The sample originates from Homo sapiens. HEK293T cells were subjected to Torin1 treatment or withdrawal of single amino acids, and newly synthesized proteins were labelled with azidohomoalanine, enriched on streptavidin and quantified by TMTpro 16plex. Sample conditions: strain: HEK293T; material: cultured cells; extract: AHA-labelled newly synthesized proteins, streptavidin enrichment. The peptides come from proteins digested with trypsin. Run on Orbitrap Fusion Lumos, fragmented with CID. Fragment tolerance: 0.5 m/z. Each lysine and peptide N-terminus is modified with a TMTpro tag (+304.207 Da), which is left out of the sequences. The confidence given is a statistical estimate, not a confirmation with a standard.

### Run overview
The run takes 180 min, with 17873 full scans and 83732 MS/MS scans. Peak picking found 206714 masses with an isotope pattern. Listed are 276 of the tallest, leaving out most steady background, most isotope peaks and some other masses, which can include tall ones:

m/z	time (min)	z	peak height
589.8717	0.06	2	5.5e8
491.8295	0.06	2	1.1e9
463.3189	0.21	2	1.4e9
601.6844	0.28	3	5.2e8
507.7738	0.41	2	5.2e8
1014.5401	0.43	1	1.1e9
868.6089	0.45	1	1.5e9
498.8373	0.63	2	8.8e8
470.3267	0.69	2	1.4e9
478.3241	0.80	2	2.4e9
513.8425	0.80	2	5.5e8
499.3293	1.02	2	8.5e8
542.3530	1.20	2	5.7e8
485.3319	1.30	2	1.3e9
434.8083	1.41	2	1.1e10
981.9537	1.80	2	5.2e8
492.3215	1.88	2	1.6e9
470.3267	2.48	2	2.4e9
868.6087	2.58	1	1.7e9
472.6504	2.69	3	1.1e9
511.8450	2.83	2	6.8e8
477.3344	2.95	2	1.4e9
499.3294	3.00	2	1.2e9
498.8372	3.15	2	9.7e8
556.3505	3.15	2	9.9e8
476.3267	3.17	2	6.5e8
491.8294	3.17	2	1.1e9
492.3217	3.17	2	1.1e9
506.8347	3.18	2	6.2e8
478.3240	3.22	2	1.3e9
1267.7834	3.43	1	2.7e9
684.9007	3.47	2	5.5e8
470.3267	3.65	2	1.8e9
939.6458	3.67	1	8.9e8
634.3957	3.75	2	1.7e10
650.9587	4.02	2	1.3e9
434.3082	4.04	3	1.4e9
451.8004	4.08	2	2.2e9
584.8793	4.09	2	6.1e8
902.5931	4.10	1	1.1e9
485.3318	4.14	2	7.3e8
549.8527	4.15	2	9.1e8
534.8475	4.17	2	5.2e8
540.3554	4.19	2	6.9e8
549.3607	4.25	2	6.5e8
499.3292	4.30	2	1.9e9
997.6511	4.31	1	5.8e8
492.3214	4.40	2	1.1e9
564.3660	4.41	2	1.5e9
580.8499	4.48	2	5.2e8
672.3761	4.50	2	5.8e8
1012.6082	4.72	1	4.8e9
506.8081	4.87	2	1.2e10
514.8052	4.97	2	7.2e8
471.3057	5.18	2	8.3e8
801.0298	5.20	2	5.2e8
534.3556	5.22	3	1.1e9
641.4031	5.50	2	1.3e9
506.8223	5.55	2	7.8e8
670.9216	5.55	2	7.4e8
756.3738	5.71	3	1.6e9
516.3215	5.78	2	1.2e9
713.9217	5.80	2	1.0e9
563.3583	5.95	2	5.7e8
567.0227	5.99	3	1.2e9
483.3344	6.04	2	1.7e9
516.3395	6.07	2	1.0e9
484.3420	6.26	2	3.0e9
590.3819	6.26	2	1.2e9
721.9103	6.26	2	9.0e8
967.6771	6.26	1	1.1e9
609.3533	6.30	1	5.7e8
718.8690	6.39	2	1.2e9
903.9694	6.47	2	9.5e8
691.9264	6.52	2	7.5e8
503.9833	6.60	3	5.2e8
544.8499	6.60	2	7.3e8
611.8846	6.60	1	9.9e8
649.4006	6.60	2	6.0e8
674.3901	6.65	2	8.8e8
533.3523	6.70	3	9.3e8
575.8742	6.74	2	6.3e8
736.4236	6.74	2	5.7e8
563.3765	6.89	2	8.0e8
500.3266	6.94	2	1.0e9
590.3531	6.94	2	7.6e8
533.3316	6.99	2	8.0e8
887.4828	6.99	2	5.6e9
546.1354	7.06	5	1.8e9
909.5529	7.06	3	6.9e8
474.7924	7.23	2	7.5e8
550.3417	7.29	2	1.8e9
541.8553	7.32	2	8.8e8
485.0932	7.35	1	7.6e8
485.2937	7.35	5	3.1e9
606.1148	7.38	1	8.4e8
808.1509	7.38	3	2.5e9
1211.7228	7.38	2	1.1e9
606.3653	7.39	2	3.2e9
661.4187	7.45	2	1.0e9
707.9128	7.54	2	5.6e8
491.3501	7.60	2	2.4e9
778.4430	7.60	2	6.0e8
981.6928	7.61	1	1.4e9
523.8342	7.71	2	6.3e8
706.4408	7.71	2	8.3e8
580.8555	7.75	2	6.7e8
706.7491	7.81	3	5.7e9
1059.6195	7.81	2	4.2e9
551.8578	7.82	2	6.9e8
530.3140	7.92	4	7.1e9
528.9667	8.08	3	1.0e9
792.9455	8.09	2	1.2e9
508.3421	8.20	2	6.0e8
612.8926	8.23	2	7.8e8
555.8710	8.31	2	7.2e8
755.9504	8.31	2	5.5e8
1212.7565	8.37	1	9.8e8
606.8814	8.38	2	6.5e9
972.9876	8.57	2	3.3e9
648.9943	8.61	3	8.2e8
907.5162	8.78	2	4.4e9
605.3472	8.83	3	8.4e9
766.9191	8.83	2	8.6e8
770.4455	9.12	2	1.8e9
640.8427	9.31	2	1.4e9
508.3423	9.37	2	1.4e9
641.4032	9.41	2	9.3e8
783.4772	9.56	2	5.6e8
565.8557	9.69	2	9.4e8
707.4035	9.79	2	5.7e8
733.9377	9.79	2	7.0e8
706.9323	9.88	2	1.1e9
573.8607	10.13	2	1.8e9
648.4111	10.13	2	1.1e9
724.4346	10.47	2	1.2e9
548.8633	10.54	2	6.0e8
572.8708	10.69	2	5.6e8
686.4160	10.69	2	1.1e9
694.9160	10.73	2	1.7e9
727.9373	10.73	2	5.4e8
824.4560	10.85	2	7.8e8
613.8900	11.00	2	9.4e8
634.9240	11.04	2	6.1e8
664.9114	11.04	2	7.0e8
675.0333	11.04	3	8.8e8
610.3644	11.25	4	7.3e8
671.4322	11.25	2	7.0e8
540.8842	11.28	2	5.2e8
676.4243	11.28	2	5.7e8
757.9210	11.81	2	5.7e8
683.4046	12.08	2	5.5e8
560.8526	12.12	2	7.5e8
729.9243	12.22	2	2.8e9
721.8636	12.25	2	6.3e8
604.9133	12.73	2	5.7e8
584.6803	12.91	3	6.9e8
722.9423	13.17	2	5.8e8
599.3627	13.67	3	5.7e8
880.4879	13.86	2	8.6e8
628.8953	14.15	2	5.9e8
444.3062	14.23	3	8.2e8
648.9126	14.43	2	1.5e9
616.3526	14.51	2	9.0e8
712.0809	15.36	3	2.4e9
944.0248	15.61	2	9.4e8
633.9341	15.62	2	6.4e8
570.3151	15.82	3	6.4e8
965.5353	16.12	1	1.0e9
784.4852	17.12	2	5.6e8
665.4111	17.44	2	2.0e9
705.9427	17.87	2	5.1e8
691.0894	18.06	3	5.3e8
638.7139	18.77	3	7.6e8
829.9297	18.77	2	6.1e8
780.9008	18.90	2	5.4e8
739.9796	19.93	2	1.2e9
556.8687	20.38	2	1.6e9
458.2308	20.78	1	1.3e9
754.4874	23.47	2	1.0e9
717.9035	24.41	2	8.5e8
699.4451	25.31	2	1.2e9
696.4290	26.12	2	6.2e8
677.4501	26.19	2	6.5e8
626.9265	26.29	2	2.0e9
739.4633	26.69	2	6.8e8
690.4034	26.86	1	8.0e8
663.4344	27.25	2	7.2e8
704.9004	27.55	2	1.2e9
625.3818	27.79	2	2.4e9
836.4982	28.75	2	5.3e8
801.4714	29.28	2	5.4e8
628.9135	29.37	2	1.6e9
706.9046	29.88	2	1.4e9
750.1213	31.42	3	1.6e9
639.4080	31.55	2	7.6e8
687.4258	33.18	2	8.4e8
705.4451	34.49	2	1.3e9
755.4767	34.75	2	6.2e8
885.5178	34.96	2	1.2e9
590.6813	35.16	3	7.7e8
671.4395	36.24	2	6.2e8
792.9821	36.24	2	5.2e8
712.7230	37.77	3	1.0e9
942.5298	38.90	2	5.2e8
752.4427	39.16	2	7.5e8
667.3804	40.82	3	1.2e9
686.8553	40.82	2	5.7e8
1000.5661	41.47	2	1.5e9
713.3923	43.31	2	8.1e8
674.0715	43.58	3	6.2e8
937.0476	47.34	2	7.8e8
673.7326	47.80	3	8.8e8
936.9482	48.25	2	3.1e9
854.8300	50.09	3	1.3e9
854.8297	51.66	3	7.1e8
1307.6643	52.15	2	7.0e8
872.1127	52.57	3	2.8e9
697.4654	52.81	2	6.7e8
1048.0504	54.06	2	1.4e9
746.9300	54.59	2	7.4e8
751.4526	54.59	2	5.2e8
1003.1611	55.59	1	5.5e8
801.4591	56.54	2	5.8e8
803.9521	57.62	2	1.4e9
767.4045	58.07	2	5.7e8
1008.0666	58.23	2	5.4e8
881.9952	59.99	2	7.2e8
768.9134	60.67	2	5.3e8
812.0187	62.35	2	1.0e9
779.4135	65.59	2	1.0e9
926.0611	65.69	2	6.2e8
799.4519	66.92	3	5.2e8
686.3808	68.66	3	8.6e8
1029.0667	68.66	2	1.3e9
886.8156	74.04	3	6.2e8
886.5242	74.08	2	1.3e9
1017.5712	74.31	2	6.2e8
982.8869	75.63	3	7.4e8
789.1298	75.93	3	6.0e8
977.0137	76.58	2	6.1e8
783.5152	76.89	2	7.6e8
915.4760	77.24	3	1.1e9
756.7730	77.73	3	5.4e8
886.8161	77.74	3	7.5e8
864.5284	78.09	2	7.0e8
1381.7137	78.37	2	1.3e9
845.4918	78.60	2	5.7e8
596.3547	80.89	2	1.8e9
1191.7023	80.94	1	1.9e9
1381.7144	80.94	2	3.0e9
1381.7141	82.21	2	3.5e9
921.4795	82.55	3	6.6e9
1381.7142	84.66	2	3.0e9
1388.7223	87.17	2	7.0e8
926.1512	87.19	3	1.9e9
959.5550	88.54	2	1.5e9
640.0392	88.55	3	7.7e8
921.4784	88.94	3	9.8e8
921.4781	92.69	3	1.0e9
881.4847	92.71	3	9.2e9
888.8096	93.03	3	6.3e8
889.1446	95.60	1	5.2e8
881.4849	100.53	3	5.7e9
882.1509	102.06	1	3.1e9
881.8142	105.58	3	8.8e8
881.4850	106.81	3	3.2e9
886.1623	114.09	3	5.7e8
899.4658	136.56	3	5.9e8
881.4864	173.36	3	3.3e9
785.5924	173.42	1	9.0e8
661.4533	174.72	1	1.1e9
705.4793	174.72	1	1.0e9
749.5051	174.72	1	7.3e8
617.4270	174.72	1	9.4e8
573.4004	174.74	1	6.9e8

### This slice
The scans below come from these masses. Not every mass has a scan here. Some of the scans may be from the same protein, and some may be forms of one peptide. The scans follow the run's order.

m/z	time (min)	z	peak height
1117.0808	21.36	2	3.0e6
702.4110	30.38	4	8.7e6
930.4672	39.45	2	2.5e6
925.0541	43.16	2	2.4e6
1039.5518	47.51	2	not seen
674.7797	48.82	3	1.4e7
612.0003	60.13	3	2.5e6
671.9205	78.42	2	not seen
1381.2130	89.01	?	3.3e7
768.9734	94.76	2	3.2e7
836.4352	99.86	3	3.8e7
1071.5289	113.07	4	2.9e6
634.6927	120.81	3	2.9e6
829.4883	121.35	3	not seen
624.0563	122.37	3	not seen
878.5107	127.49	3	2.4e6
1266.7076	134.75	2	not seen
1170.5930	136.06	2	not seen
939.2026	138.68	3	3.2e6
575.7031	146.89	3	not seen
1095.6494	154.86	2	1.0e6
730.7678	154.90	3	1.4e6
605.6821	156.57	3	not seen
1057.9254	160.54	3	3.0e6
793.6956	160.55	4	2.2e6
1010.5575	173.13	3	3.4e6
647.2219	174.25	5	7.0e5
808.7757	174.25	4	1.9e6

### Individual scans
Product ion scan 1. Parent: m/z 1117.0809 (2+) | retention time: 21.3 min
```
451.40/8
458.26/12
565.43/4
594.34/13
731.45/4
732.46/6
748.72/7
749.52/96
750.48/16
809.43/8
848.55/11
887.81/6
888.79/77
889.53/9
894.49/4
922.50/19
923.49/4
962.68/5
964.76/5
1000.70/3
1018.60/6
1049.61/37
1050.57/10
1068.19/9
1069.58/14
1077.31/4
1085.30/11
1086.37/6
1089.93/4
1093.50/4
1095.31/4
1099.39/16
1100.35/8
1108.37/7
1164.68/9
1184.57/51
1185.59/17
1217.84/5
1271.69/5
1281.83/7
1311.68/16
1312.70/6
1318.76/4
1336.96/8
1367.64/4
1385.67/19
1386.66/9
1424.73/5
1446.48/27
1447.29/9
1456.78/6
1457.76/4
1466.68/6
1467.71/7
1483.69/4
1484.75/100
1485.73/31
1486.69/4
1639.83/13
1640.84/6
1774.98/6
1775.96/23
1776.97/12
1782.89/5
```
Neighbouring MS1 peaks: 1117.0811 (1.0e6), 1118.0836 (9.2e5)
ID: SSDTNIFDSNVPSNK (secure, 99%)
Source protein: Zinc finger CCCH domain-containing protein 14 (ZC3H14, Q6PJT7)
Ion assignments:
| m/z | ion |
|---|---|
| 1484.75 | b11 |
| 749.52 | y4 |
| 1184.57 | b8 |
| 1049.61 | y7 |
| 1485.73 | b11 isotope |
| 1385.67 | b10 |
| 922.50 | b6 |
| 1185.59 | b8 isotope |
| 1311.68 | y9 |
| 750.48 | y4 isotope |
| 1069.58 | b7 |
| 1639.83 | y12 |
| 594.34 | b3 |
| 848.55 | y5 |
| 1050.57 | y7 isotope |
| 1386.66 | b10 isotope |
| 1164.68 | y8 |
| 809.43 | b5 |
| 1467.71 | b11-NH3 |
| 1456.78 | a11 |
| 1466.68 | b11-H2O |
| 1312.70 | y9 isotope |
| 732.46 | y4-NH3 |
| 1271.69 | b9 |
| 1424.73 | y10 |
| 962.68 | y6 |
| 1782.89 | b14 |
| 1367.64 | b10-H2O |
| 565.43 | y2 |
| 923.49 | b6 isotope |
| 894.49 | a6 |
| 731.45 | y4-H2O |

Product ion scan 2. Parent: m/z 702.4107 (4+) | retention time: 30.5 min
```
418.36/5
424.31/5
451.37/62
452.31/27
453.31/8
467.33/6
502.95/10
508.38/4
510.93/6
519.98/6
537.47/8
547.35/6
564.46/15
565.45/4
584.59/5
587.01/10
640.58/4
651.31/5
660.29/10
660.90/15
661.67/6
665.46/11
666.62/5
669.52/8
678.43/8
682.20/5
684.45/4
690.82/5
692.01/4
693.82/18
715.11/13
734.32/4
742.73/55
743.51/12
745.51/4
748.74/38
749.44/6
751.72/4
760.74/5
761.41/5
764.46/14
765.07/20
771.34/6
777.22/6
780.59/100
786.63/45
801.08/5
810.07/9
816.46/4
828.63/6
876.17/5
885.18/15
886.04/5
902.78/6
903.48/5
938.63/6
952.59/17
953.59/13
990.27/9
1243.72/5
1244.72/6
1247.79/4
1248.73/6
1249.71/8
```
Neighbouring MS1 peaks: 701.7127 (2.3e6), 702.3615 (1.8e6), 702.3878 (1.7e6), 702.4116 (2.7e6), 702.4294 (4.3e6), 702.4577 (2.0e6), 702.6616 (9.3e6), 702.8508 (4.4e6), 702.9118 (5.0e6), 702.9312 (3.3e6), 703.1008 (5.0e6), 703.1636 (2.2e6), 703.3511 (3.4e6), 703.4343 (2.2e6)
ID: unassigned

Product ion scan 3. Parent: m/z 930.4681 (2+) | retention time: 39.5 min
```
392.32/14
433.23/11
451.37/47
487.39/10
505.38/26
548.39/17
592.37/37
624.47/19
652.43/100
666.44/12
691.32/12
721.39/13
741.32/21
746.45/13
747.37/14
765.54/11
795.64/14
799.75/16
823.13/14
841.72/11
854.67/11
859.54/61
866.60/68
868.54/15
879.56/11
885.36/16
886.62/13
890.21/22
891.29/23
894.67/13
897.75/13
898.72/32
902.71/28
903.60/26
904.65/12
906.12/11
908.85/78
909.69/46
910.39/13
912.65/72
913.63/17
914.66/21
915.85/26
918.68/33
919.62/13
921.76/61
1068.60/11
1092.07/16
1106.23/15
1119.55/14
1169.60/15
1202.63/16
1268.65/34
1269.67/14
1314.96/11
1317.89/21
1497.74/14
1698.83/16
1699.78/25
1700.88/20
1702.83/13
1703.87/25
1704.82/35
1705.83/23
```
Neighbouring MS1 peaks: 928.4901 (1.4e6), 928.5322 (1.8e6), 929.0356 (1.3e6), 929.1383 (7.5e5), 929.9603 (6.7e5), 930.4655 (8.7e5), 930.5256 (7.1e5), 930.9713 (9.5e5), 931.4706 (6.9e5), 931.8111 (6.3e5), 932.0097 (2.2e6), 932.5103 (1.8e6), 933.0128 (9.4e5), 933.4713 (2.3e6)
ID: TADVTSLFGGEDTSR (probable, 90%)
Source protein: Phosphatidylinositol 4-phosphate 3-kinase C2 domain-containing subunit alpha (PIK3C2A, O00443)
Ion assignments:
| m/z | ion |
|---|---|
| 921.76 | parent-H2O 2+ |
| 592.37 | b3 |
| 1268.65 | y12 |
| 1169.60 | y11 |
| 868.54 | y8 |
| 1497.74 | b12 |
| 1269.67 | y12 isotope |
| 721.39 | y7 |
| 691.32 | b4 |
| 879.56 | b6 |
| 1068.60 | y10 |

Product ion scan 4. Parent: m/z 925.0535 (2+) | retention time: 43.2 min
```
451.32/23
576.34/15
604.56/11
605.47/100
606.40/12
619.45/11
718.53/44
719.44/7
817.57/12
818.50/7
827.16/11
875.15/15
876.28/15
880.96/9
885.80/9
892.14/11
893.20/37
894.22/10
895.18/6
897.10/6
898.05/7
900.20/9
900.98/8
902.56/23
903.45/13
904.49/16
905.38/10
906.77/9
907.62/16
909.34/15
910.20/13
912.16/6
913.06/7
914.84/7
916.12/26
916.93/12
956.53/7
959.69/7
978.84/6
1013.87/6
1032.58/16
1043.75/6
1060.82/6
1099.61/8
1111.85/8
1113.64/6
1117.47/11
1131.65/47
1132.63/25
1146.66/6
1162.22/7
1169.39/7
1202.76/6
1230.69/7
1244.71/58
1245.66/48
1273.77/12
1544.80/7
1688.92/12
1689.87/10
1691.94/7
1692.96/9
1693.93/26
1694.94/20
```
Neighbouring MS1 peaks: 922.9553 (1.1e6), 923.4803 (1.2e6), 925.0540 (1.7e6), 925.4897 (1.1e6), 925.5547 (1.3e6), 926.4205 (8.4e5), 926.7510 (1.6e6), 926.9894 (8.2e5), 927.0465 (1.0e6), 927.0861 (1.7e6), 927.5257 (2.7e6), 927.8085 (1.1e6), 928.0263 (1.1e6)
ID: GVDASNALVLPGK (secure, 99%)
Source protein: Probable ATP-dependent RNA helicase DHX37 (DHX37, Q8IY37)
Ion assignments:
| m/z | ion |
|---|---|
| 605.47 | y3 |
| 1244.71 | b10 |
| 1245.66 | b10 isotope |
| 1131.65 | b9 |
| 718.53 | y4 |
| 916.12 | parent-H2O 2+ |
| 1132.63 | b9 isotope |
| 451.32 | y1 |
| 902.56 | b7-NH3 |
| 1032.58 | b8 |
| 576.34 | b3 |
| 903.45 | b7-NH3 isotope |
| 817.57 | y5 |
| 606.40 | y3 isotope |
| 1273.77 | y10 |
| 619.45 | a4 |
| 719.44 | y4 isotope |
| 818.50 | y5 isotope |
| 1202.76 | y9 |
| 1113.64 | b9-H2O |

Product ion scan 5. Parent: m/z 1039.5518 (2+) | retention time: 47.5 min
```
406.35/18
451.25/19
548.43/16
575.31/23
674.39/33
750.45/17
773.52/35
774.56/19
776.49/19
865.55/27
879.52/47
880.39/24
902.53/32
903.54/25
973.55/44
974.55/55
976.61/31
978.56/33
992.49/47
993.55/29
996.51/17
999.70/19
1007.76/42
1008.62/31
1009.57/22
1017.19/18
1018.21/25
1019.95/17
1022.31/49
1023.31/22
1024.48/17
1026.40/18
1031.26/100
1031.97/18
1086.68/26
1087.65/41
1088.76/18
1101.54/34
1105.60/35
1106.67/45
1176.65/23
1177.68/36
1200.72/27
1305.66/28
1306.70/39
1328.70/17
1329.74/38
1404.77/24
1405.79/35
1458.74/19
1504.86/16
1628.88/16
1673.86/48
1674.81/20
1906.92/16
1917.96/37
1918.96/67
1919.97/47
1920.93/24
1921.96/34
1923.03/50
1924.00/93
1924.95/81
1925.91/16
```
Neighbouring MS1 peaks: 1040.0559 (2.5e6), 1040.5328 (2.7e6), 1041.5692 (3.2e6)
ID: TSQEELLAEVVQGQSR (secure, 99%)
Source protein: Zinc finger CCCH domain-containing protein 14 (ZC3H14, Q6PJT7)
Ion assignments:
| m/z | ion |
|---|---|
| 974.55 | b6-H2O |
| 879.52 | b5 |
| 992.49 | b6 |
| 973.55 | y9 |
| 1087.65 | b7-H2O |
| 1105.60 | b7 |
| 773.52 | y7 |
| 674.39 | y6 |
| 902.53 | y8 |
| 993.55 | b6 isotope |
| 1305.66 | b9 |
| 1086.68 | y10 |
| 1404.77 | b10 |
| 880.39 | b5 isotope |
| 575.31 | y5 |
| 1176.65 | b8 |
| 774.56 | y7 isotope |
| 406.35 | b1 |
| 1088.76 | b7-H2O isotope |
| 1328.70 | y12 |
| 750.45 | b4 |

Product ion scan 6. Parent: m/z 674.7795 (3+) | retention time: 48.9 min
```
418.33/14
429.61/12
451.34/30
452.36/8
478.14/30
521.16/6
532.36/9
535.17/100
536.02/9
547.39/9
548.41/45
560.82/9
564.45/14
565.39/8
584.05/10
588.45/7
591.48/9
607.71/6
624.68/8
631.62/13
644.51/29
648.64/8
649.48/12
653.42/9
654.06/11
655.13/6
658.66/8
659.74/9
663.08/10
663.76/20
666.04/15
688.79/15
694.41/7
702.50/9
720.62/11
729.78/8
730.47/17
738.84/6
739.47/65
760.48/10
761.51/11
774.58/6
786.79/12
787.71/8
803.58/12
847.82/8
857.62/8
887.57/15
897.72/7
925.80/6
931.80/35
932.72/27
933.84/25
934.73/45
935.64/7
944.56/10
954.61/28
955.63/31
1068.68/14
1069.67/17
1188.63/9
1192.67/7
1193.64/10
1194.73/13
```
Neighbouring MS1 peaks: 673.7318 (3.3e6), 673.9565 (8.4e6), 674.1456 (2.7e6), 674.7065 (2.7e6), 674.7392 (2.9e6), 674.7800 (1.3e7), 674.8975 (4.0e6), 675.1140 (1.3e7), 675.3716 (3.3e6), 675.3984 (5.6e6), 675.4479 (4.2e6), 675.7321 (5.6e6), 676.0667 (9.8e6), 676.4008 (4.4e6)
ID: LFAKPPPVIK (secure, 99%)
Source protein: Probable ATP-dependent RNA helicase DHX37 (DHX37, Q8IY37)
Ion assignments:
| m/z | ion |
|---|---|
| 535.17 | b4 2+ |
| 478.14 | y6 2+ |
| 451.34 | y1 |
| 954.61 | y6 |
| 730.47 | b8 2+ |
| 1068.68 | b4 |
| 564.45 | y2 |
| 418.33 | b1 |
| 786.79 | b9 2+ |
| 429.61 | y5 2+ |
| 760.48 | y4 |
| 547.39 | b2-H2O or y2-NH3 |
| 452.36 | y1 isotope |
| 857.62 | y5 |

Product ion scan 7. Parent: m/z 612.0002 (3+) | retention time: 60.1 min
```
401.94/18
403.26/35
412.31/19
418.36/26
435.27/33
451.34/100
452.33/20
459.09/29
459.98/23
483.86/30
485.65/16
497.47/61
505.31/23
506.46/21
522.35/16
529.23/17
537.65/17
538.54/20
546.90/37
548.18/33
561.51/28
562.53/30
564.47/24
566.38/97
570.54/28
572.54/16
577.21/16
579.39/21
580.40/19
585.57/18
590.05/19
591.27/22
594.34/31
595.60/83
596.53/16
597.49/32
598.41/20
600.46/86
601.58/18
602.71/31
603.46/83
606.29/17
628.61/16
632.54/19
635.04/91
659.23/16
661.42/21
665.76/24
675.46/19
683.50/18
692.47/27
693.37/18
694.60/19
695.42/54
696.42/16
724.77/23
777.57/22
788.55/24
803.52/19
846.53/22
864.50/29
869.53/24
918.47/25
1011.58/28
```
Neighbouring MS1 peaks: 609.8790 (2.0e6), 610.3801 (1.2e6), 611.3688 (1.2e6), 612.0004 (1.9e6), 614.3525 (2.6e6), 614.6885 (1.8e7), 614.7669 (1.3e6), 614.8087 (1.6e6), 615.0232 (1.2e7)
ID: LPDFSFQEDK (secure, 99%)
Source protein: Zinc finger FYVE domain-containing protein 16 (ZFYVE16, Q7Z3T8)
Ion assignments:
| m/z | ion |
|---|---|
| 451.34 | y1 |
| 566.38 | y2 |
| 635.04 | b8 2+ |
| 497.47 | b6-H2O 2+ or b2-H2O |
| 695.42 | y3 |
| 602.71 | y7 2+ |
| 864.50 | b5 |
| 1011.58 | b6 |
| 570.54 | b7 2+ |
| 692.47 | b9 2+ |
| 418.36 | b1 |
| 846.53 | b5-H2O |
| 777.57 | b4 |
| 452.33 | y1 isotope |
| 606.29 | parent-H2O 3+ |
| 529.23 | y6 2+ |
| 696.42 | y3 isotope |

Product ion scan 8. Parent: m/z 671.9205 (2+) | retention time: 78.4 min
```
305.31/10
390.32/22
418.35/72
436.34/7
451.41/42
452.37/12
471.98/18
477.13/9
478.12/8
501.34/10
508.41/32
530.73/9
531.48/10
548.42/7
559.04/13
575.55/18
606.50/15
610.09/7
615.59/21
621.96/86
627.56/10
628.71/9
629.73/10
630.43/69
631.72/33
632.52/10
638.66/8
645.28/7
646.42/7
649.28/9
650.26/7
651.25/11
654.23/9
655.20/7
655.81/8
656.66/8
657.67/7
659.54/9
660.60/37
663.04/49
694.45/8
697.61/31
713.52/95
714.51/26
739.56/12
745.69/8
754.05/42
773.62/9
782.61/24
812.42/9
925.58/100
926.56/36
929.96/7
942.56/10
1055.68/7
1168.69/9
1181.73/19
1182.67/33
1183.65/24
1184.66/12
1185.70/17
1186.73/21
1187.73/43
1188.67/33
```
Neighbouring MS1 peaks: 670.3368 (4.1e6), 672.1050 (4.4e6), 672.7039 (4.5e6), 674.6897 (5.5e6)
ID: LPDLQAILR (probable, 95%)
Source protein: NCK-interacting protein with SH3 domain (NCKIPSD, Q9NZQ3)
Ion assignments:
| m/z | ion |
|---|---|
| 925.58 | y8 |
| 713.52 | y6 |
| 418.35 | b1 |
| 630.43 | b3 |
| 663.04 | parent-H2O 2+ |
| 926.56 | y8 isotope |
| 714.51 | y6 isotope |
| 390.32 | a1 |
| 942.56 | b6 |
| 1168.69 | b8 |
| 1055.68 | b7 |

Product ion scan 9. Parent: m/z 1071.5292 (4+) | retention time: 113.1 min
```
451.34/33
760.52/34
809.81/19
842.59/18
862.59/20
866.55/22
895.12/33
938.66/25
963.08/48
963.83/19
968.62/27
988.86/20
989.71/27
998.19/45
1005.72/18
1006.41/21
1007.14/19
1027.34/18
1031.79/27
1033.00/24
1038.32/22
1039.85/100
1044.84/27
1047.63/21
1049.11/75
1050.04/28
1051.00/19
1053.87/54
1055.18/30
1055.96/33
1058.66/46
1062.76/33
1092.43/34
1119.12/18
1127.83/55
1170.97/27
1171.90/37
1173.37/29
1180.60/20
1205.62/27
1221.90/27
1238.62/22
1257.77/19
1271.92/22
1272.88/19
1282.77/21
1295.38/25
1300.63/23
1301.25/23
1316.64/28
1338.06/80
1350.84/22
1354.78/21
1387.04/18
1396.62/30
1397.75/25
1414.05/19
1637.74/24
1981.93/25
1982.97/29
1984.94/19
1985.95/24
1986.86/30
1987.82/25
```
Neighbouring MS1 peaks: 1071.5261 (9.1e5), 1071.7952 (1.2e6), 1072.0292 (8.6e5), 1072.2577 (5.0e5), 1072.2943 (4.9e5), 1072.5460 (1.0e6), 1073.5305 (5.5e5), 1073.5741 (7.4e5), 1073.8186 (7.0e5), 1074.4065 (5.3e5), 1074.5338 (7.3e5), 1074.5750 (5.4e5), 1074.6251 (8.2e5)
ID: ASAPEPPAEEEVATGTTSASDDLEALGTLSLGTTEEK (probable, 90%)
Source protein: NCK-interacting protein with SH3 domain (NCKIPSD, Q9NZQ3)
Ion assignments:
| m/z | ion |
|---|---|
| 1127.83 | y19 2+ |
| 1092.43 | y18 2+ |
| 760.52 | b5 |
| 451.34 | y1 |
| 1221.90 | y21 2+ |
| 1170.97 | y20 2+ |
| 968.62 | y6 |
| 1300.63 | y23 2+ |
| 1006.41 | b18-H2O 2+ |
| 842.59 | b14 2+ |
| 1387.04 | y25 2+ |

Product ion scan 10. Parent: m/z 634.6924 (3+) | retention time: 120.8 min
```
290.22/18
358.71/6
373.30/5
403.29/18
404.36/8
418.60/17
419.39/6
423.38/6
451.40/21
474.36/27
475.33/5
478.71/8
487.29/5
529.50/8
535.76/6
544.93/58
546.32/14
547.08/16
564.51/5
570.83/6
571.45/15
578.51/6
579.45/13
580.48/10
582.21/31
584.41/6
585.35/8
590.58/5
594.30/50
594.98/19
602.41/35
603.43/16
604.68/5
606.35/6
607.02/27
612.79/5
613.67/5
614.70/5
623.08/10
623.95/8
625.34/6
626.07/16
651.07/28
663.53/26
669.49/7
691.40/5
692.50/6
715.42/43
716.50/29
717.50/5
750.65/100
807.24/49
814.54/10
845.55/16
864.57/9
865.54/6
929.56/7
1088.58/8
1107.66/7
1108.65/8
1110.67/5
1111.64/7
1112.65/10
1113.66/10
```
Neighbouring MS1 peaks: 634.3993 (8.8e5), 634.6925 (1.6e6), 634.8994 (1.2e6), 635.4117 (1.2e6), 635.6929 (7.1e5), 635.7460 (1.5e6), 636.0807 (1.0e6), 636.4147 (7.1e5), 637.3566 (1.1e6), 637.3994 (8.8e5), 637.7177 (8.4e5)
ID: LQGLEQDVLQAIDR (secure, 99%)
Source protein: NCK-interacting protein with SH3 domain (NCKIPSD, Q9NZQ3)
Ion assignments:
| m/z | ion |
|---|---|
| 750.65 | b11 2+ |
| 544.93 | b7 2+ |
| 594.30 | b8 2+ or y10 2+ |
| 807.24 | b12 2+ |
| 715.42 | y6 |
| 602.41 | y5 |
| 651.07 | b9 2+ |
| 474.36 | y4 |
| 290.22 | y2 |
| 403.29 | y3 |
| 845.55 | b5 |
| 546.32 | b2 |
| 814.54 | y7 |
| 864.57 | b13 2+ |
| 529.50 | y9 2+ |
| 1088.58 | b7 |
| 929.56 | y8 |
| 584.41 | y5-H2O |
| 475.33 | y4 isotope |

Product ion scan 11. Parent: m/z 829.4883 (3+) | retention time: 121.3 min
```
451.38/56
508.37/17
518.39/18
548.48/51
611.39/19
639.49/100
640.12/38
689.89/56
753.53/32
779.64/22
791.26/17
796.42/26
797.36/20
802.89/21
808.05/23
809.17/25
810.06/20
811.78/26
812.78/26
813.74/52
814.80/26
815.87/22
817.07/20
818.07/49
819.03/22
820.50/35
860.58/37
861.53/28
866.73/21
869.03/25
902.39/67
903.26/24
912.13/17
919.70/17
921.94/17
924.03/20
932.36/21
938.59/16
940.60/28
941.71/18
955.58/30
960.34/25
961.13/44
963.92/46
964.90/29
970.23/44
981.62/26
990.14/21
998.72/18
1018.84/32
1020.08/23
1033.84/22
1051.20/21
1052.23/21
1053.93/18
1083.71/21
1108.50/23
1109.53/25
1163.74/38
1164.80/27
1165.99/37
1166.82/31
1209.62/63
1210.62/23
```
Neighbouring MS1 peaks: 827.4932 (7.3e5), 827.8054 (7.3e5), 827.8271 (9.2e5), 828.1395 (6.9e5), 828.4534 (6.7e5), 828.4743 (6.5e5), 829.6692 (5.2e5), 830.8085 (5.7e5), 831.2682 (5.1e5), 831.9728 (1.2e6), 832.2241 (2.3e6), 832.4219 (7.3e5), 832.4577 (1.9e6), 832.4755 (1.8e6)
ID: FDWLDLDPLSKPK (secure, 99%)
Source protein: Phosphatidylinositol 4-phosphate 3-kinase C2 domain-containing subunit alpha (PIK3C2A, O00443)
Ion assignments:
| m/z | ion |
|---|---|
| 639.49 | y6 2+ |
| 1209.62 | b7 |
| 451.38 | y1 |
| 548.48 | y2 |
| 970.23 | b11 2+ |
| 753.53 | b3 or y8 2+ |
| 1018.84 | b12 2+ |
| 981.62 | b5 |
| 1210.62 | b7 isotope |

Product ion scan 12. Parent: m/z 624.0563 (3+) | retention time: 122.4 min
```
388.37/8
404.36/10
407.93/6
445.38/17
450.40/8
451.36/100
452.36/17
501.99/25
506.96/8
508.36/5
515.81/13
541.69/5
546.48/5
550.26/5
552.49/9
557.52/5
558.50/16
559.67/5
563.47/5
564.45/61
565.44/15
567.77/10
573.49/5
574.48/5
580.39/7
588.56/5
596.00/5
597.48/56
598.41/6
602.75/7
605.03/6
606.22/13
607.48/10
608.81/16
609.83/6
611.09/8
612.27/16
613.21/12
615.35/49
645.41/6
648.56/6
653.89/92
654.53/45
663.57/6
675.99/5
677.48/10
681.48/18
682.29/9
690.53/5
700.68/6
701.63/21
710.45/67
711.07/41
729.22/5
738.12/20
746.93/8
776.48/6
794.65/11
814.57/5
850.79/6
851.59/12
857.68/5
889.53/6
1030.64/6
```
ID: VPSLLTDYILK (secure, 99%)
Source protein: Fasciculation and elongation protein zeta-2 (FEZ2, Q9UHY8)
Ion assignments:
| m/z | ion |
|---|---|
| 451.36 | y1 |
| 653.89 | b9 2+ |
| 710.45 | b10 2+ |
| 564.45 | y2 |
| 597.48 | b8 2+ |
| 701.63 | b4 or b10-H2O 2+ |
| 452.36 | y1 isotope |
| 565.44 | y2 isotope |
| 515.81 | b7 2+ |
| 404.36 | b1 |
| 677.48 | y3 |
| 1030.64 | b7 |
| 407.93 | b5 2+ |
| 546.48 | y2-H2O |
| 814.57 | b5 |

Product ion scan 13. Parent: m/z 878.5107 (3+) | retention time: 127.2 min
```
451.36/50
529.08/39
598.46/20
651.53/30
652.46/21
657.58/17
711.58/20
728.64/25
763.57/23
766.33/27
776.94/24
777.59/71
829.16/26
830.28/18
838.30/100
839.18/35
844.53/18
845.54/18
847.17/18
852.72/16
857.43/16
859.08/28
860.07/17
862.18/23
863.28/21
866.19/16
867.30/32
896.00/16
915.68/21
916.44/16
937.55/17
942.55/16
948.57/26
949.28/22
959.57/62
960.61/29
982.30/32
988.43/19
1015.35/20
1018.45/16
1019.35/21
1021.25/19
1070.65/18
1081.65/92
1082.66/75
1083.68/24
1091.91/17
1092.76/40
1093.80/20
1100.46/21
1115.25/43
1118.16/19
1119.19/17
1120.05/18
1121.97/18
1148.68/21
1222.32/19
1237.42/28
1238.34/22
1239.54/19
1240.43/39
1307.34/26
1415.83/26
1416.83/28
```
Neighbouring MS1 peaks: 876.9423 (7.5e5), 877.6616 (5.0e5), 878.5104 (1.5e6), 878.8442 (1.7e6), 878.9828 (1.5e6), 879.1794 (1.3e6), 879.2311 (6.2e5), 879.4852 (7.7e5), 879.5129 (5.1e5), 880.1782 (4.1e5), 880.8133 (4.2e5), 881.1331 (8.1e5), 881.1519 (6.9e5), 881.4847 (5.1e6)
ID: TPLLDDPVFIHPSSVLFK (probable, 90%)
Source protein: Probable ATP-dependent RNA helicase DHX37 (DHX37, Q8IY37)
Ion assignments:
| m/z | ion |
|---|---|
| 838.30 | y12 2+ |
| 1081.65 | y7 |
| 1082.66 | y7 isotope |
| 959.57 | b6 |
| 451.36 | y1 |
| 960.61 | b6 isotope |
| 1416.83 | b10 isotope |
| 1415.83 | b10 |
| 776.94 | b11 2+ |
| 598.46 | y2 |
| 711.58 | y3 |
| 844.53 | b5 |
| 896.00 | y13 2+ |
| 1018.45 | b16 2+ |

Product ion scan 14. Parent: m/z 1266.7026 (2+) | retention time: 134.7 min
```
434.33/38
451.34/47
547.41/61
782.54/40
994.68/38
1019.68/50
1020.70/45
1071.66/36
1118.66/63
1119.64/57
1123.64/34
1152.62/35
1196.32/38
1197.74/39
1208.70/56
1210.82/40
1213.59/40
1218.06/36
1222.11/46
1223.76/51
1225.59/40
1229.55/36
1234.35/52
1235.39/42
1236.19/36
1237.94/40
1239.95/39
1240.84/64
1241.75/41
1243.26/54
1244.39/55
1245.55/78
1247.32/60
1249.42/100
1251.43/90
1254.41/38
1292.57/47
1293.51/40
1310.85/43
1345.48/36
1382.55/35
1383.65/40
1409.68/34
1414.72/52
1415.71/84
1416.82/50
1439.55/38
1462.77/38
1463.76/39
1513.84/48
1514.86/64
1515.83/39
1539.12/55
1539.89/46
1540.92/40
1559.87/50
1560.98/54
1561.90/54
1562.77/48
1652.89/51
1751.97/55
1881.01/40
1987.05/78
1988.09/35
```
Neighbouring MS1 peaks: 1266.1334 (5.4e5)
ID: ELPEFVVYQEIVETTK (secure, 99%)
Source protein: Probable ATP-dependent RNA helicase DHX37 (DHX37, Q8IY37)
Ion assignments:
| m/z | ion |
|---|---|
| 1118.66 | b7 |
| 547.41 | b2 |
| 1414.72 | y9 |
| 1019.68 | b6 |
| 1513.84 | y10 |
| 451.34 | y1 |
| 782.54 | y4 |
| 994.68 | y6 |
| 434.33 | b1 |
| 1123.64 | y7 |
| 1409.68 | b9 |

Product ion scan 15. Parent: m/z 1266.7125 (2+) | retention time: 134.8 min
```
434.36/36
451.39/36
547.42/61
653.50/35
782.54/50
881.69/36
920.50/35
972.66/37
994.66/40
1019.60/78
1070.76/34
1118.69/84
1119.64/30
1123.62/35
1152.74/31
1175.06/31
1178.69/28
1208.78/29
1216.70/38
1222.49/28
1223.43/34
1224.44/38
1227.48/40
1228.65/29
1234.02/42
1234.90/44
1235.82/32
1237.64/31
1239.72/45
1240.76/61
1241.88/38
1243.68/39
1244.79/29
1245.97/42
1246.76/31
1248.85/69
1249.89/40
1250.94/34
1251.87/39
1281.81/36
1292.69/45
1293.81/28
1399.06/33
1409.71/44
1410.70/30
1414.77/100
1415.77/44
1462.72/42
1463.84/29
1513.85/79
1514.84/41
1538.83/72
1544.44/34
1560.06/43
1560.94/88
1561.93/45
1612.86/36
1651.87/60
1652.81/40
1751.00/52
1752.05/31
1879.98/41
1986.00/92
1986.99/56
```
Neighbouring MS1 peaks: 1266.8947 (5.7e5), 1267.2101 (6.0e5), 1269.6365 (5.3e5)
Same precursor as scan 14 and at about the same time. The peaks in common include that scan's b7, b9, y1, y4, y6, y7, y9 and y10.
ID: ELPEFVVYQEIVETTK (probable, 90%)
Source protein: Probable ATP-dependent RNA helicase DHX37 (DHX37, Q8IY37)
Ion assignments:
| m/z | ion |
|---|---|
| 1414.77 | y9 |
| 1986.00 | y14 |
| 1118.69 | b7 |
| 1513.85 | y10 |
| 1019.60 | b6 |
| 1538.83 | b10 |
| 547.42 | b2 |
| 1651.87 | b11 |
| 1986.99 | y14 isotope |
| 1751.00 | b12 |
| 782.54 | y4 |
| 1409.71 | b9 |
| 1415.77 | y9 isotope |
| 1514.84 | y10 isotope |
| 1879.98 | b13 |
| 1652.81 | b11 isotope |
| 994.66 | y6 |
| 1251.87 | y8 |
| 434.36 | b1 |
| 881.69 | y5 |
| 1281.81 | b8 |
| 1612.86 | y11 |
| 451.39 | y1 |
| 920.50 | b5 |
| 653.50 | y3 |
| 1123.62 | y7 |
| 1752.05 | b12 isotope |
| 1410.70 | b9 isotope |
| 1119.64 | b7 isotope |

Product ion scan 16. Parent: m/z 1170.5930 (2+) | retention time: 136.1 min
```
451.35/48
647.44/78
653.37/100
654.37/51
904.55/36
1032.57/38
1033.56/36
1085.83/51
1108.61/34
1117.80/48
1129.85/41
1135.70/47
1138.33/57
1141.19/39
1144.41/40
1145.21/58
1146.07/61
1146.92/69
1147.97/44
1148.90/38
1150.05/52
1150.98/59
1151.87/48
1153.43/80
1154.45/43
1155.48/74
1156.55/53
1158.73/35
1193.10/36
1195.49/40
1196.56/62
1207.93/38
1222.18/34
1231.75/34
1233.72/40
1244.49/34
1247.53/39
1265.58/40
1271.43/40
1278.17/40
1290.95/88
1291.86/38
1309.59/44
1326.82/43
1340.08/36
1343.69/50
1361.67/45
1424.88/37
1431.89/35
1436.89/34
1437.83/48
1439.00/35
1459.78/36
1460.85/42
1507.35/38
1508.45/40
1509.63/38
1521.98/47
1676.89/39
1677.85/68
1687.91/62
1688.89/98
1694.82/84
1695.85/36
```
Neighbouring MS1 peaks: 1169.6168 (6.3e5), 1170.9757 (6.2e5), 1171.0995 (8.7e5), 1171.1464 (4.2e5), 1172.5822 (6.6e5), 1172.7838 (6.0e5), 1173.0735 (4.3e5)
ID: NLDQEQLSQVLDAMFER (secure, 99%)
Source protein: cAMP-dependent protein kinase type II-alpha regulatory subunit (PRKAR2A, P13861)
Ion assignments:
| m/z | ion |
|---|---|
| 653.37 | y5 |
| 647.44 | b3 |
| 1687.91 | b12 |
| 654.37 | y5 isotope |
| 451.35 | y3 |
| 1195.49 | y10 |
| 1032.57 | b6 |
| 1459.78 | b10 |
| 904.55 | b5 |
| 1108.61 | y9 |
| 1436.89 | y12 |

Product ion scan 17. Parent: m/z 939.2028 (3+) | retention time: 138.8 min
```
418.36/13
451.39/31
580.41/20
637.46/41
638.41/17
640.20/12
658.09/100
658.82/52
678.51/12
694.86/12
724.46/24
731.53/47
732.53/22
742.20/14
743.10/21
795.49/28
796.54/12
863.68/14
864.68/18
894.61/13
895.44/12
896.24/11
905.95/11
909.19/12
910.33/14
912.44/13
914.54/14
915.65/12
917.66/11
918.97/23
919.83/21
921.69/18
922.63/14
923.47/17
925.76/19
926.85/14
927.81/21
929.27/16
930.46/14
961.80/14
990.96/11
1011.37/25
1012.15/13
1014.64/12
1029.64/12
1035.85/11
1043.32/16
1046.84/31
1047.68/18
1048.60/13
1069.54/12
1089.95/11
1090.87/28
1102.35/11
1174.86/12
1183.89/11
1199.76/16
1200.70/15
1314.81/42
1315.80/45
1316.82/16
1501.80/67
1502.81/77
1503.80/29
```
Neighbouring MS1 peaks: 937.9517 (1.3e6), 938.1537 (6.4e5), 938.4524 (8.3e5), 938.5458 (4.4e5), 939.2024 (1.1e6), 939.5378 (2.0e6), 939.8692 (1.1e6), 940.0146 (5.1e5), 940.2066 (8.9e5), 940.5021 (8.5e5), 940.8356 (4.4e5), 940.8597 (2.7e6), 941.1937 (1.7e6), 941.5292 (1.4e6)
ID: ISLLPNDEDSLPPLLVASGEK (probable, 90%)
Source protein: Zinc finger FYVE domain-containing protein 16 (ZFYVE16, Q7Z3T8)
Ion assignments:
| m/z | ion |
|---|---|
| 658.09 | y10 2+ |
| 1502.81 | b11 isotope |
| 1501.80 | b11 |
| 731.53 | b4 |
| 1314.81 | y10 |
| 637.46 | y3 |
| 1046.84 | b17 2+ |
| 451.39 | y1 |
| 795.49 | y5 |
| 1011.37 | b16 2+ |
| 724.46 | y4 |
| 732.53 | b4 isotope |
| 580.41 | y2 |
| 638.41 | y3 isotope |
| 1199.76 | y20 2+ or y9-H2O |
| 1043.32 | y17 2+ |
| 961.80 | b15 2+ |
| 894.61 | y6 |
| 418.36 | b1 |
| 1029.64 | a7 |
| 694.86 | b10 2+ |
| 796.54 | y5 isotope |

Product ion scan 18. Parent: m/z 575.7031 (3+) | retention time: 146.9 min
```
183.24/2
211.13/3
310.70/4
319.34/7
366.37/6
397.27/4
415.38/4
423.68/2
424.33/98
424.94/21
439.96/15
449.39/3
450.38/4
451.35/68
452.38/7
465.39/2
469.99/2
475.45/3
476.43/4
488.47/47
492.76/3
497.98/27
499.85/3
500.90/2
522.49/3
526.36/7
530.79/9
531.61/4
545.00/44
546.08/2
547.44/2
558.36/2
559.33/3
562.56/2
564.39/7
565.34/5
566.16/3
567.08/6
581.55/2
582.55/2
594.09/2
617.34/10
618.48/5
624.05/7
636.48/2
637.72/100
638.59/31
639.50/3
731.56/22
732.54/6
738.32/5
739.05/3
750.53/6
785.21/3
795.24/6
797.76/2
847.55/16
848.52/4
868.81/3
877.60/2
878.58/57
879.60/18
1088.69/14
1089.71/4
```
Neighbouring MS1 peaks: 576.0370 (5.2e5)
ID: LSIIFPLWK (secure, 99%)
Source protein: Phosphatidylinositol 4-phosphate 3-kinase C2 domain-containing subunit alpha (PIK3C2A, O00443)
Ion assignments:
| m/z | ion |
|---|---|
| 637.72 | b8 2+ |
| 424.33 | y4 2+ |
| 451.35 | y1 |
| 878.58 | b5 |
| 488.47 | b6 2+ |
| 545.00 | b7 2+ |
| 497.98 | y5 2+ |
| 731.56 | b4 |
| 879.60 | b5 isotope |
| 847.55 | y4 |
| 439.96 | b5 2+ |
| 1088.69 | b7 |
| 452.38 | y1 isotope |
| 750.53 | y3 |
| 366.37 | b4 2+ |
| 1089.71 | b7 isotope |
| 848.52 | y4 isotope |

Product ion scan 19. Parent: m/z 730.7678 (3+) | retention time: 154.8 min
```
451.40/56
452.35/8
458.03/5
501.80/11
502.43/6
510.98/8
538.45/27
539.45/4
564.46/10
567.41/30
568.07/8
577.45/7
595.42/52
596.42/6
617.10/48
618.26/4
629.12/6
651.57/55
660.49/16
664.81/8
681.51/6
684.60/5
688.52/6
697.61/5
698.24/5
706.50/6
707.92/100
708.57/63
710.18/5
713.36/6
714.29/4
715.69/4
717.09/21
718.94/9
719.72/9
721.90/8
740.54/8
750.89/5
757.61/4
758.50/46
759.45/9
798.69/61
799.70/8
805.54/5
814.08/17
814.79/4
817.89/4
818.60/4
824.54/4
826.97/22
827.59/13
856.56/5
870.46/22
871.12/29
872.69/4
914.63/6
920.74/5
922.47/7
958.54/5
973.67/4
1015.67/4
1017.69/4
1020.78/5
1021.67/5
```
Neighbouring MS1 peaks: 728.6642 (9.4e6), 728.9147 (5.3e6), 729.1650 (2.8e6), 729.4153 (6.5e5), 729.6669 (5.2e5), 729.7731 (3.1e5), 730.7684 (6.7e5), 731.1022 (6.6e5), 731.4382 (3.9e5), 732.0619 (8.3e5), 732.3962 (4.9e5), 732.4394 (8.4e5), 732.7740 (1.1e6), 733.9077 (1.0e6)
ID: SSDIISLLVSIYGSK (secure, 99%)
Source protein: Anaphase-promoting complex subunit 2 (ANAPC2, Q9UJX6)
Ion assignments:
| m/z | ion |
|---|---|
| 707.92 | b11-H2O 2+ |
| 798.69 | b12 2+ |
| 451.40 | y1 |
| 651.57 | b10-H2O 2+ |
| 595.42 | y3 |
| 617.10 | b9 2+ |
| 758.50 | y4 |
| 567.41 | b8 2+ |
| 538.45 | y2 |
| 870.46 | b14 2+ |
| 826.97 | b13 2+ |
| 717.09 | b11 2+ |
| 660.49 | b10 2+ |
| 759.45 | y4 isotope |
| 452.35 | y1 isotope |
| 740.54 | y4-H2O |
| 596.42 | y3 isotope |
| 958.54 | y6 |
| 1020.78 | b7 |
| 856.56 | y13 2+ |
| 539.45 | y2 isotope |

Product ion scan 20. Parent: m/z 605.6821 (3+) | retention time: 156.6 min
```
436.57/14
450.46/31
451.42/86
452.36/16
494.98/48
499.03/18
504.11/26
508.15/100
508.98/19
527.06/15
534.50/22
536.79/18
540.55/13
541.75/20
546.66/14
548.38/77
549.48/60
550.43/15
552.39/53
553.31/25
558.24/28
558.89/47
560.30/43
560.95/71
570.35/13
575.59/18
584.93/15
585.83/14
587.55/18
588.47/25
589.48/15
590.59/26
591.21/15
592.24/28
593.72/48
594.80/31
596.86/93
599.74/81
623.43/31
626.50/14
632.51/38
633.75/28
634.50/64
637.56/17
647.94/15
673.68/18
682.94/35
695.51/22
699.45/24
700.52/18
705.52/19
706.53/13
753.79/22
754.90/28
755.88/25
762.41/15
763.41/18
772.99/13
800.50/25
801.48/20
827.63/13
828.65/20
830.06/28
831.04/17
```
ID: QDM[Oxidation]LALQMIK (outside chance, 35%); else STLVGHDTFTK via the M+1 peak (outside chance, 20%); else QDMLALQM[Oxidation]IK (outside chance, 5%); else none of these (uncertain, 40%)
Source protein: Phosphatidylinositol 4-phosphate 3-kinase C2 domain-containing subunit alpha (PIK3C2A, O00443), if the peptide is right
Ion assignments (best match):
| m/z | ion |
|---|---|
| 451.42 | y1 |
| 599.74 | parent-H2O 3+ |
| 548.38 | b2 |
| 560.95 | y7 2+ or b7 2+ |
| 634.50 | y8 2+ |
| 682.94 | b9 2+ |
| 695.51 | y3 |
| 452.36 | y1 isotope |
| 626.50 | b8 2+ |

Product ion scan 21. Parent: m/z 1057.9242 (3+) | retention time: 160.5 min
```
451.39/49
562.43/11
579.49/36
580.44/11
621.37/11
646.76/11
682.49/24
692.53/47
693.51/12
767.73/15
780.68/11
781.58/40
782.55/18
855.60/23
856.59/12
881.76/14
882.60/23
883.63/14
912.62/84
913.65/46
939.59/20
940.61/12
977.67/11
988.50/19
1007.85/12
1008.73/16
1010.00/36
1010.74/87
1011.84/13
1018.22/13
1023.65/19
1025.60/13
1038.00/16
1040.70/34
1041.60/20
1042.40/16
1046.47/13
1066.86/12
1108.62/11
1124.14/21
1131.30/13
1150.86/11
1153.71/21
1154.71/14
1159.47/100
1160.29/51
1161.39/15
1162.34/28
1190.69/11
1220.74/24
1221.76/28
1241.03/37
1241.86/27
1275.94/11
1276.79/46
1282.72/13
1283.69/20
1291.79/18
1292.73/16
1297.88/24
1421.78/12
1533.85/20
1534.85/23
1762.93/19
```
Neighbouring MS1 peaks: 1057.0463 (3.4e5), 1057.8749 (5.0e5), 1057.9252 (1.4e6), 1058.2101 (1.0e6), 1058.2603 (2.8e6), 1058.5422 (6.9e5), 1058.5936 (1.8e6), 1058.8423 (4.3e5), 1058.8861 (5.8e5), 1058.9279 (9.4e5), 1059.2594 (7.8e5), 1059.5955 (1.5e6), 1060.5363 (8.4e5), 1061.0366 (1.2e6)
ID: MFVVTGPALAEIDLQELQGYLQK (secure, 99%)
Source protein: Anaphase-promoting complex subunit 2 (ANAPC2, Q9UJX6)
Ion assignments:
| m/z | ion |
|---|---|
| 1159.47 | b19 2+ |
| 912.62 | y5 |
| 451.39 | y1 |
| 692.53 | y3 |
| 913.65 | y5 isotope |
| 781.58 | b4 |
| 1241.03 | b20 2+ |
| 579.49 | y2 |
| 1010.00 | b16 2+ |
| 1040.70 | y6 |
| 1220.74 | b9 |
| 682.49 | b3 |
| 882.60 | b5 |
| 1534.85 | b12 isotope |
| 855.60 | y4 |
| 1153.71 | y7 |
| 939.59 | b6 |
| 1041.60 | y6 isotope |
| 1533.85 | b12 |
| 1023.65 | y6-NH3 |
| 1291.79 | b10 |
| 782.55 | b4 isotope |
| 1292.73 | b10 isotope |
| 767.73 | b12 2+ |
| 1154.71 | y7 isotope |
| 881.76 | b14 2+ |
| 883.63 | b5 isotope |
| 1282.72 | y8 |
| 693.51 | y3 isotope |
| 856.59 | y4 isotope |
| 940.61 | b6 isotope |
| 1066.86 | b17 2+ |
| 580.44 | y2 isotope |
| 562.43 | y2-NH3 |

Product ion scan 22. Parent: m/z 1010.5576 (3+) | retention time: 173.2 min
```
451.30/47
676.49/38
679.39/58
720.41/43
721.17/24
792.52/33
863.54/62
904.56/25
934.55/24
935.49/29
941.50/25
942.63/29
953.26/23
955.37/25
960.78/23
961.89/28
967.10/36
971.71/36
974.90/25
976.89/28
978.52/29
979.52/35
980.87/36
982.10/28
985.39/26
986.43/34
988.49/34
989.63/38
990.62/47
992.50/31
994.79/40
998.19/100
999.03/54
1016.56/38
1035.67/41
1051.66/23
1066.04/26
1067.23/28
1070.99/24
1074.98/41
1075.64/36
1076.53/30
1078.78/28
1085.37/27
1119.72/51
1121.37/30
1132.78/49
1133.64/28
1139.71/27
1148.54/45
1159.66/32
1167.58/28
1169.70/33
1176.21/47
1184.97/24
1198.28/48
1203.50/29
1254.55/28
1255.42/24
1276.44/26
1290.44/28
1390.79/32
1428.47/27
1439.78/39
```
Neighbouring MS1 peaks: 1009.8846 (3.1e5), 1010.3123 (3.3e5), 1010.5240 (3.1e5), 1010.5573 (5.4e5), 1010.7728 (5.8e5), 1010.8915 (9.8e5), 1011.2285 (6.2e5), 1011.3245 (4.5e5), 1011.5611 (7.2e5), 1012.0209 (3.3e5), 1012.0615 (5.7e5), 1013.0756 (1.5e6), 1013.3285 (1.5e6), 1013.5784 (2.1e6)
ID: GSLNPENPVQVSINQLTAAIYDLLR (probable, 90%)
Source protein: Phosphatidylinositol 4-phosphate 3-kinase C2 domain-containing subunit alpha (PIK3C2A, O00443)
Ion assignments:
| m/z | ion |
|---|---|
| 998.19 | b16 2+ |
| 863.54 | y7 |
| 679.39 | y5 |
| 1119.72 | b19 2+ |
| 1176.21 | b20 2+ |
| 1035.67 | y9 |
| 1439.78 | b11 |
| 676.49 | b4 |
| 1016.56 | b7 |
| 792.52 | y6 |
| 1390.79 | y12 |
| 1428.47 | b24 2+ |
| 941.50 | b15 2+ |
| 934.55 | y8 |

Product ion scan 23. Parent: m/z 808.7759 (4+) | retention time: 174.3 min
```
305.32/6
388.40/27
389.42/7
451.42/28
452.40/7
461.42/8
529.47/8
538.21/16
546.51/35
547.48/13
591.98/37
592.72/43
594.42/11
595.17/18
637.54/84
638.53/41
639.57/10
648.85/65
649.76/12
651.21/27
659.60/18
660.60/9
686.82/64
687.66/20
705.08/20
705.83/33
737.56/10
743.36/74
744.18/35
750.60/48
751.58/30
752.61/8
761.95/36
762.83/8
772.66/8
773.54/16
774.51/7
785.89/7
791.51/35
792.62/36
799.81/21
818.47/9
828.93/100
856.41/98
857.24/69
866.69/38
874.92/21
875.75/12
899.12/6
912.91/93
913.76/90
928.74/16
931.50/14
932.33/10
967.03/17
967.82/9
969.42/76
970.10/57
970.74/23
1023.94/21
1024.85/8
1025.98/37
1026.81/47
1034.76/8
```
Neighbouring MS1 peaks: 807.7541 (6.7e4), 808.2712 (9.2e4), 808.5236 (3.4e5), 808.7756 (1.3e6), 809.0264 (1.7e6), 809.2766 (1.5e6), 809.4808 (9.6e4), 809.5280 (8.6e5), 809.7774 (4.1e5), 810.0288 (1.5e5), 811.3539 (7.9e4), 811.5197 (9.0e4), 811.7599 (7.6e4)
ID: FLGDLSHLLAIILLLLKIWK (secure, 99%)
Source protein: ER lumen protein-retaining receptor 1 (KDELR1, P24390)
Ion assignments:
| m/z | ion |
|---|---|
| 856.41 | b13 2+ |
| 912.91 | b14 2+ |
| 637.54 | y2 |
| 969.42 | b15 2+ |
| 743.36 | b11 2+ |
| 686.82 | b10 2+ |
| 750.60 | y3 |
| 638.53 | y2 isotope |
| 591.98 | y4 2+ |
| 1025.98 | b16 2+ |
| 751.58 | y3 isotope |
| 451.42 | y1 |
| 651.21 | b9 2+ |
| 799.81 | b12 2+ |
| 705.08 | y6 2+ |
| 967.03 | y11 2+ |
| 931.50 | y10 2+ |
| 594.42 | a3 or b8 2+ |
| 737.56 | b4 |

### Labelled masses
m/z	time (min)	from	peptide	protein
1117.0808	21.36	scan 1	SSDTNIFDSNVPSNK	ZC3H14
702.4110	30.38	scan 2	unknown	-
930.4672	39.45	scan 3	TADVTSLFGGEDTSR	PIK3C2A
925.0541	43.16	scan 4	GVDASNALVLPGK	DHX37
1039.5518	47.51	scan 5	TSQEELLAEVVQGQSR	ZC3H14
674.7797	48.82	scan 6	LFAKPPPVIK	DHX37
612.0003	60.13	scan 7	LPDFSFQEDK	ZFYVE16
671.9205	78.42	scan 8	LPDLQAILR	NCKIPSD
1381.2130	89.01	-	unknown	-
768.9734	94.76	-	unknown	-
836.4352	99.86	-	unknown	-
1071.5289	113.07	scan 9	ASAPEPPAEEEVATGTTSASDDLEALGTLSLGTTEEK	NCKIPSD
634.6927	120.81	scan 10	LQGLEQDVLQAIDR	NCKIPSD
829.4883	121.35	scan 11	FDWLDLDPLSKPK	PIK3C2A
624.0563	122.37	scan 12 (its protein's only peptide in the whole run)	VPSLLTDYILK	FEZ2 (rests on one peptide)
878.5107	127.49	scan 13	TPLLDDPVFIHPSSVLFK	DHX37
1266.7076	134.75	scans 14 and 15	ELPEFVVYQEIVETTK	DHX37
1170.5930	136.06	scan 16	NLDQEQLSQVLDAMFER	PRKAR2A
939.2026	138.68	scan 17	ISLLPNDEDSLPPLLVASGEK	ZFYVE16
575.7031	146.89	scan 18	LSIIFPLWK	PIK3C2A
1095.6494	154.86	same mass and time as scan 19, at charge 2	SSDIISLLVSIYGSK	ANAPC2
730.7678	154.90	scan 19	SSDIISLLVSIYGSK	ANAPC2
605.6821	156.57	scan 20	QDM[Oxidation]LALQMIK (only a guess)	PIK3C2A, if the peptide is right
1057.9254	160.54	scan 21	MFVVTGPALAEIDLQELQGYLQK	ANAPC2
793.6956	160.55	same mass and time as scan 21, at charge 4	MFVVTGPALAEIDLQELQGYLQK	ANAPC2
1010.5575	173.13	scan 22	GSLNPENPVQVSINQLTAAIYDLLR	PIK3C2A
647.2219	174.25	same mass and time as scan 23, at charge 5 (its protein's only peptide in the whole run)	FLGDLSHLLAIILLLLKIWK	KDELR1 (rests on one peptide)
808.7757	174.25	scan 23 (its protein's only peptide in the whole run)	FLGDLSHLLAIILLLLKIWK	KDELR1 (rests on one peptide)

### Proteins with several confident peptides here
- Scans 1 and 5: 2 peptides of Zinc finger CCCH domain-containing protein 14 (ZC3H14, Q6PJT7). These scans cover residues 85-99 and 389-404 of its 736 residues.
- Scans 3, 11, 18 and 22: 4 peptides of Phosphatidylinositol 4-phosphate 3-kinase C2 domain-containing subunit alpha (PIK3C2A, O00443). These scans cover residues 268-280, 614-628, 633-657 and 1473-1481 of its 1686 residues. Scan 20 may belong here too.
- Scans 4, 6, 13, 14 and 15: 4 peptides of Probable ATP-dependent RNA helicase DHX37 (DHX37, Q8IY37). These scans cover residues 42-54, 422-431 and 957-990 of its 1157 residues.
- Scans 7 and 17: 2 peptides of Zinc finger FYVE domain-containing protein 16 (ZFYVE16, Q7Z3T8). These scans cover residues 326-335 and 1012-1032 of its 1539 residues.
- Scans 8, 9 and 10: 3 peptides of NCK-interacting protein with SH3 domain (NCKIPSD, Q9NZQ3). These scans cover residues 56-69, 265-301 and 680-688 of its 722 residues.
- Scans 19 and 21: 2 peptides of Anaphase-promoting complex subunit 2 (ANAPC2, Q9UJX6). These scans cover residues 498-512 and 779-801 of its 822 residues.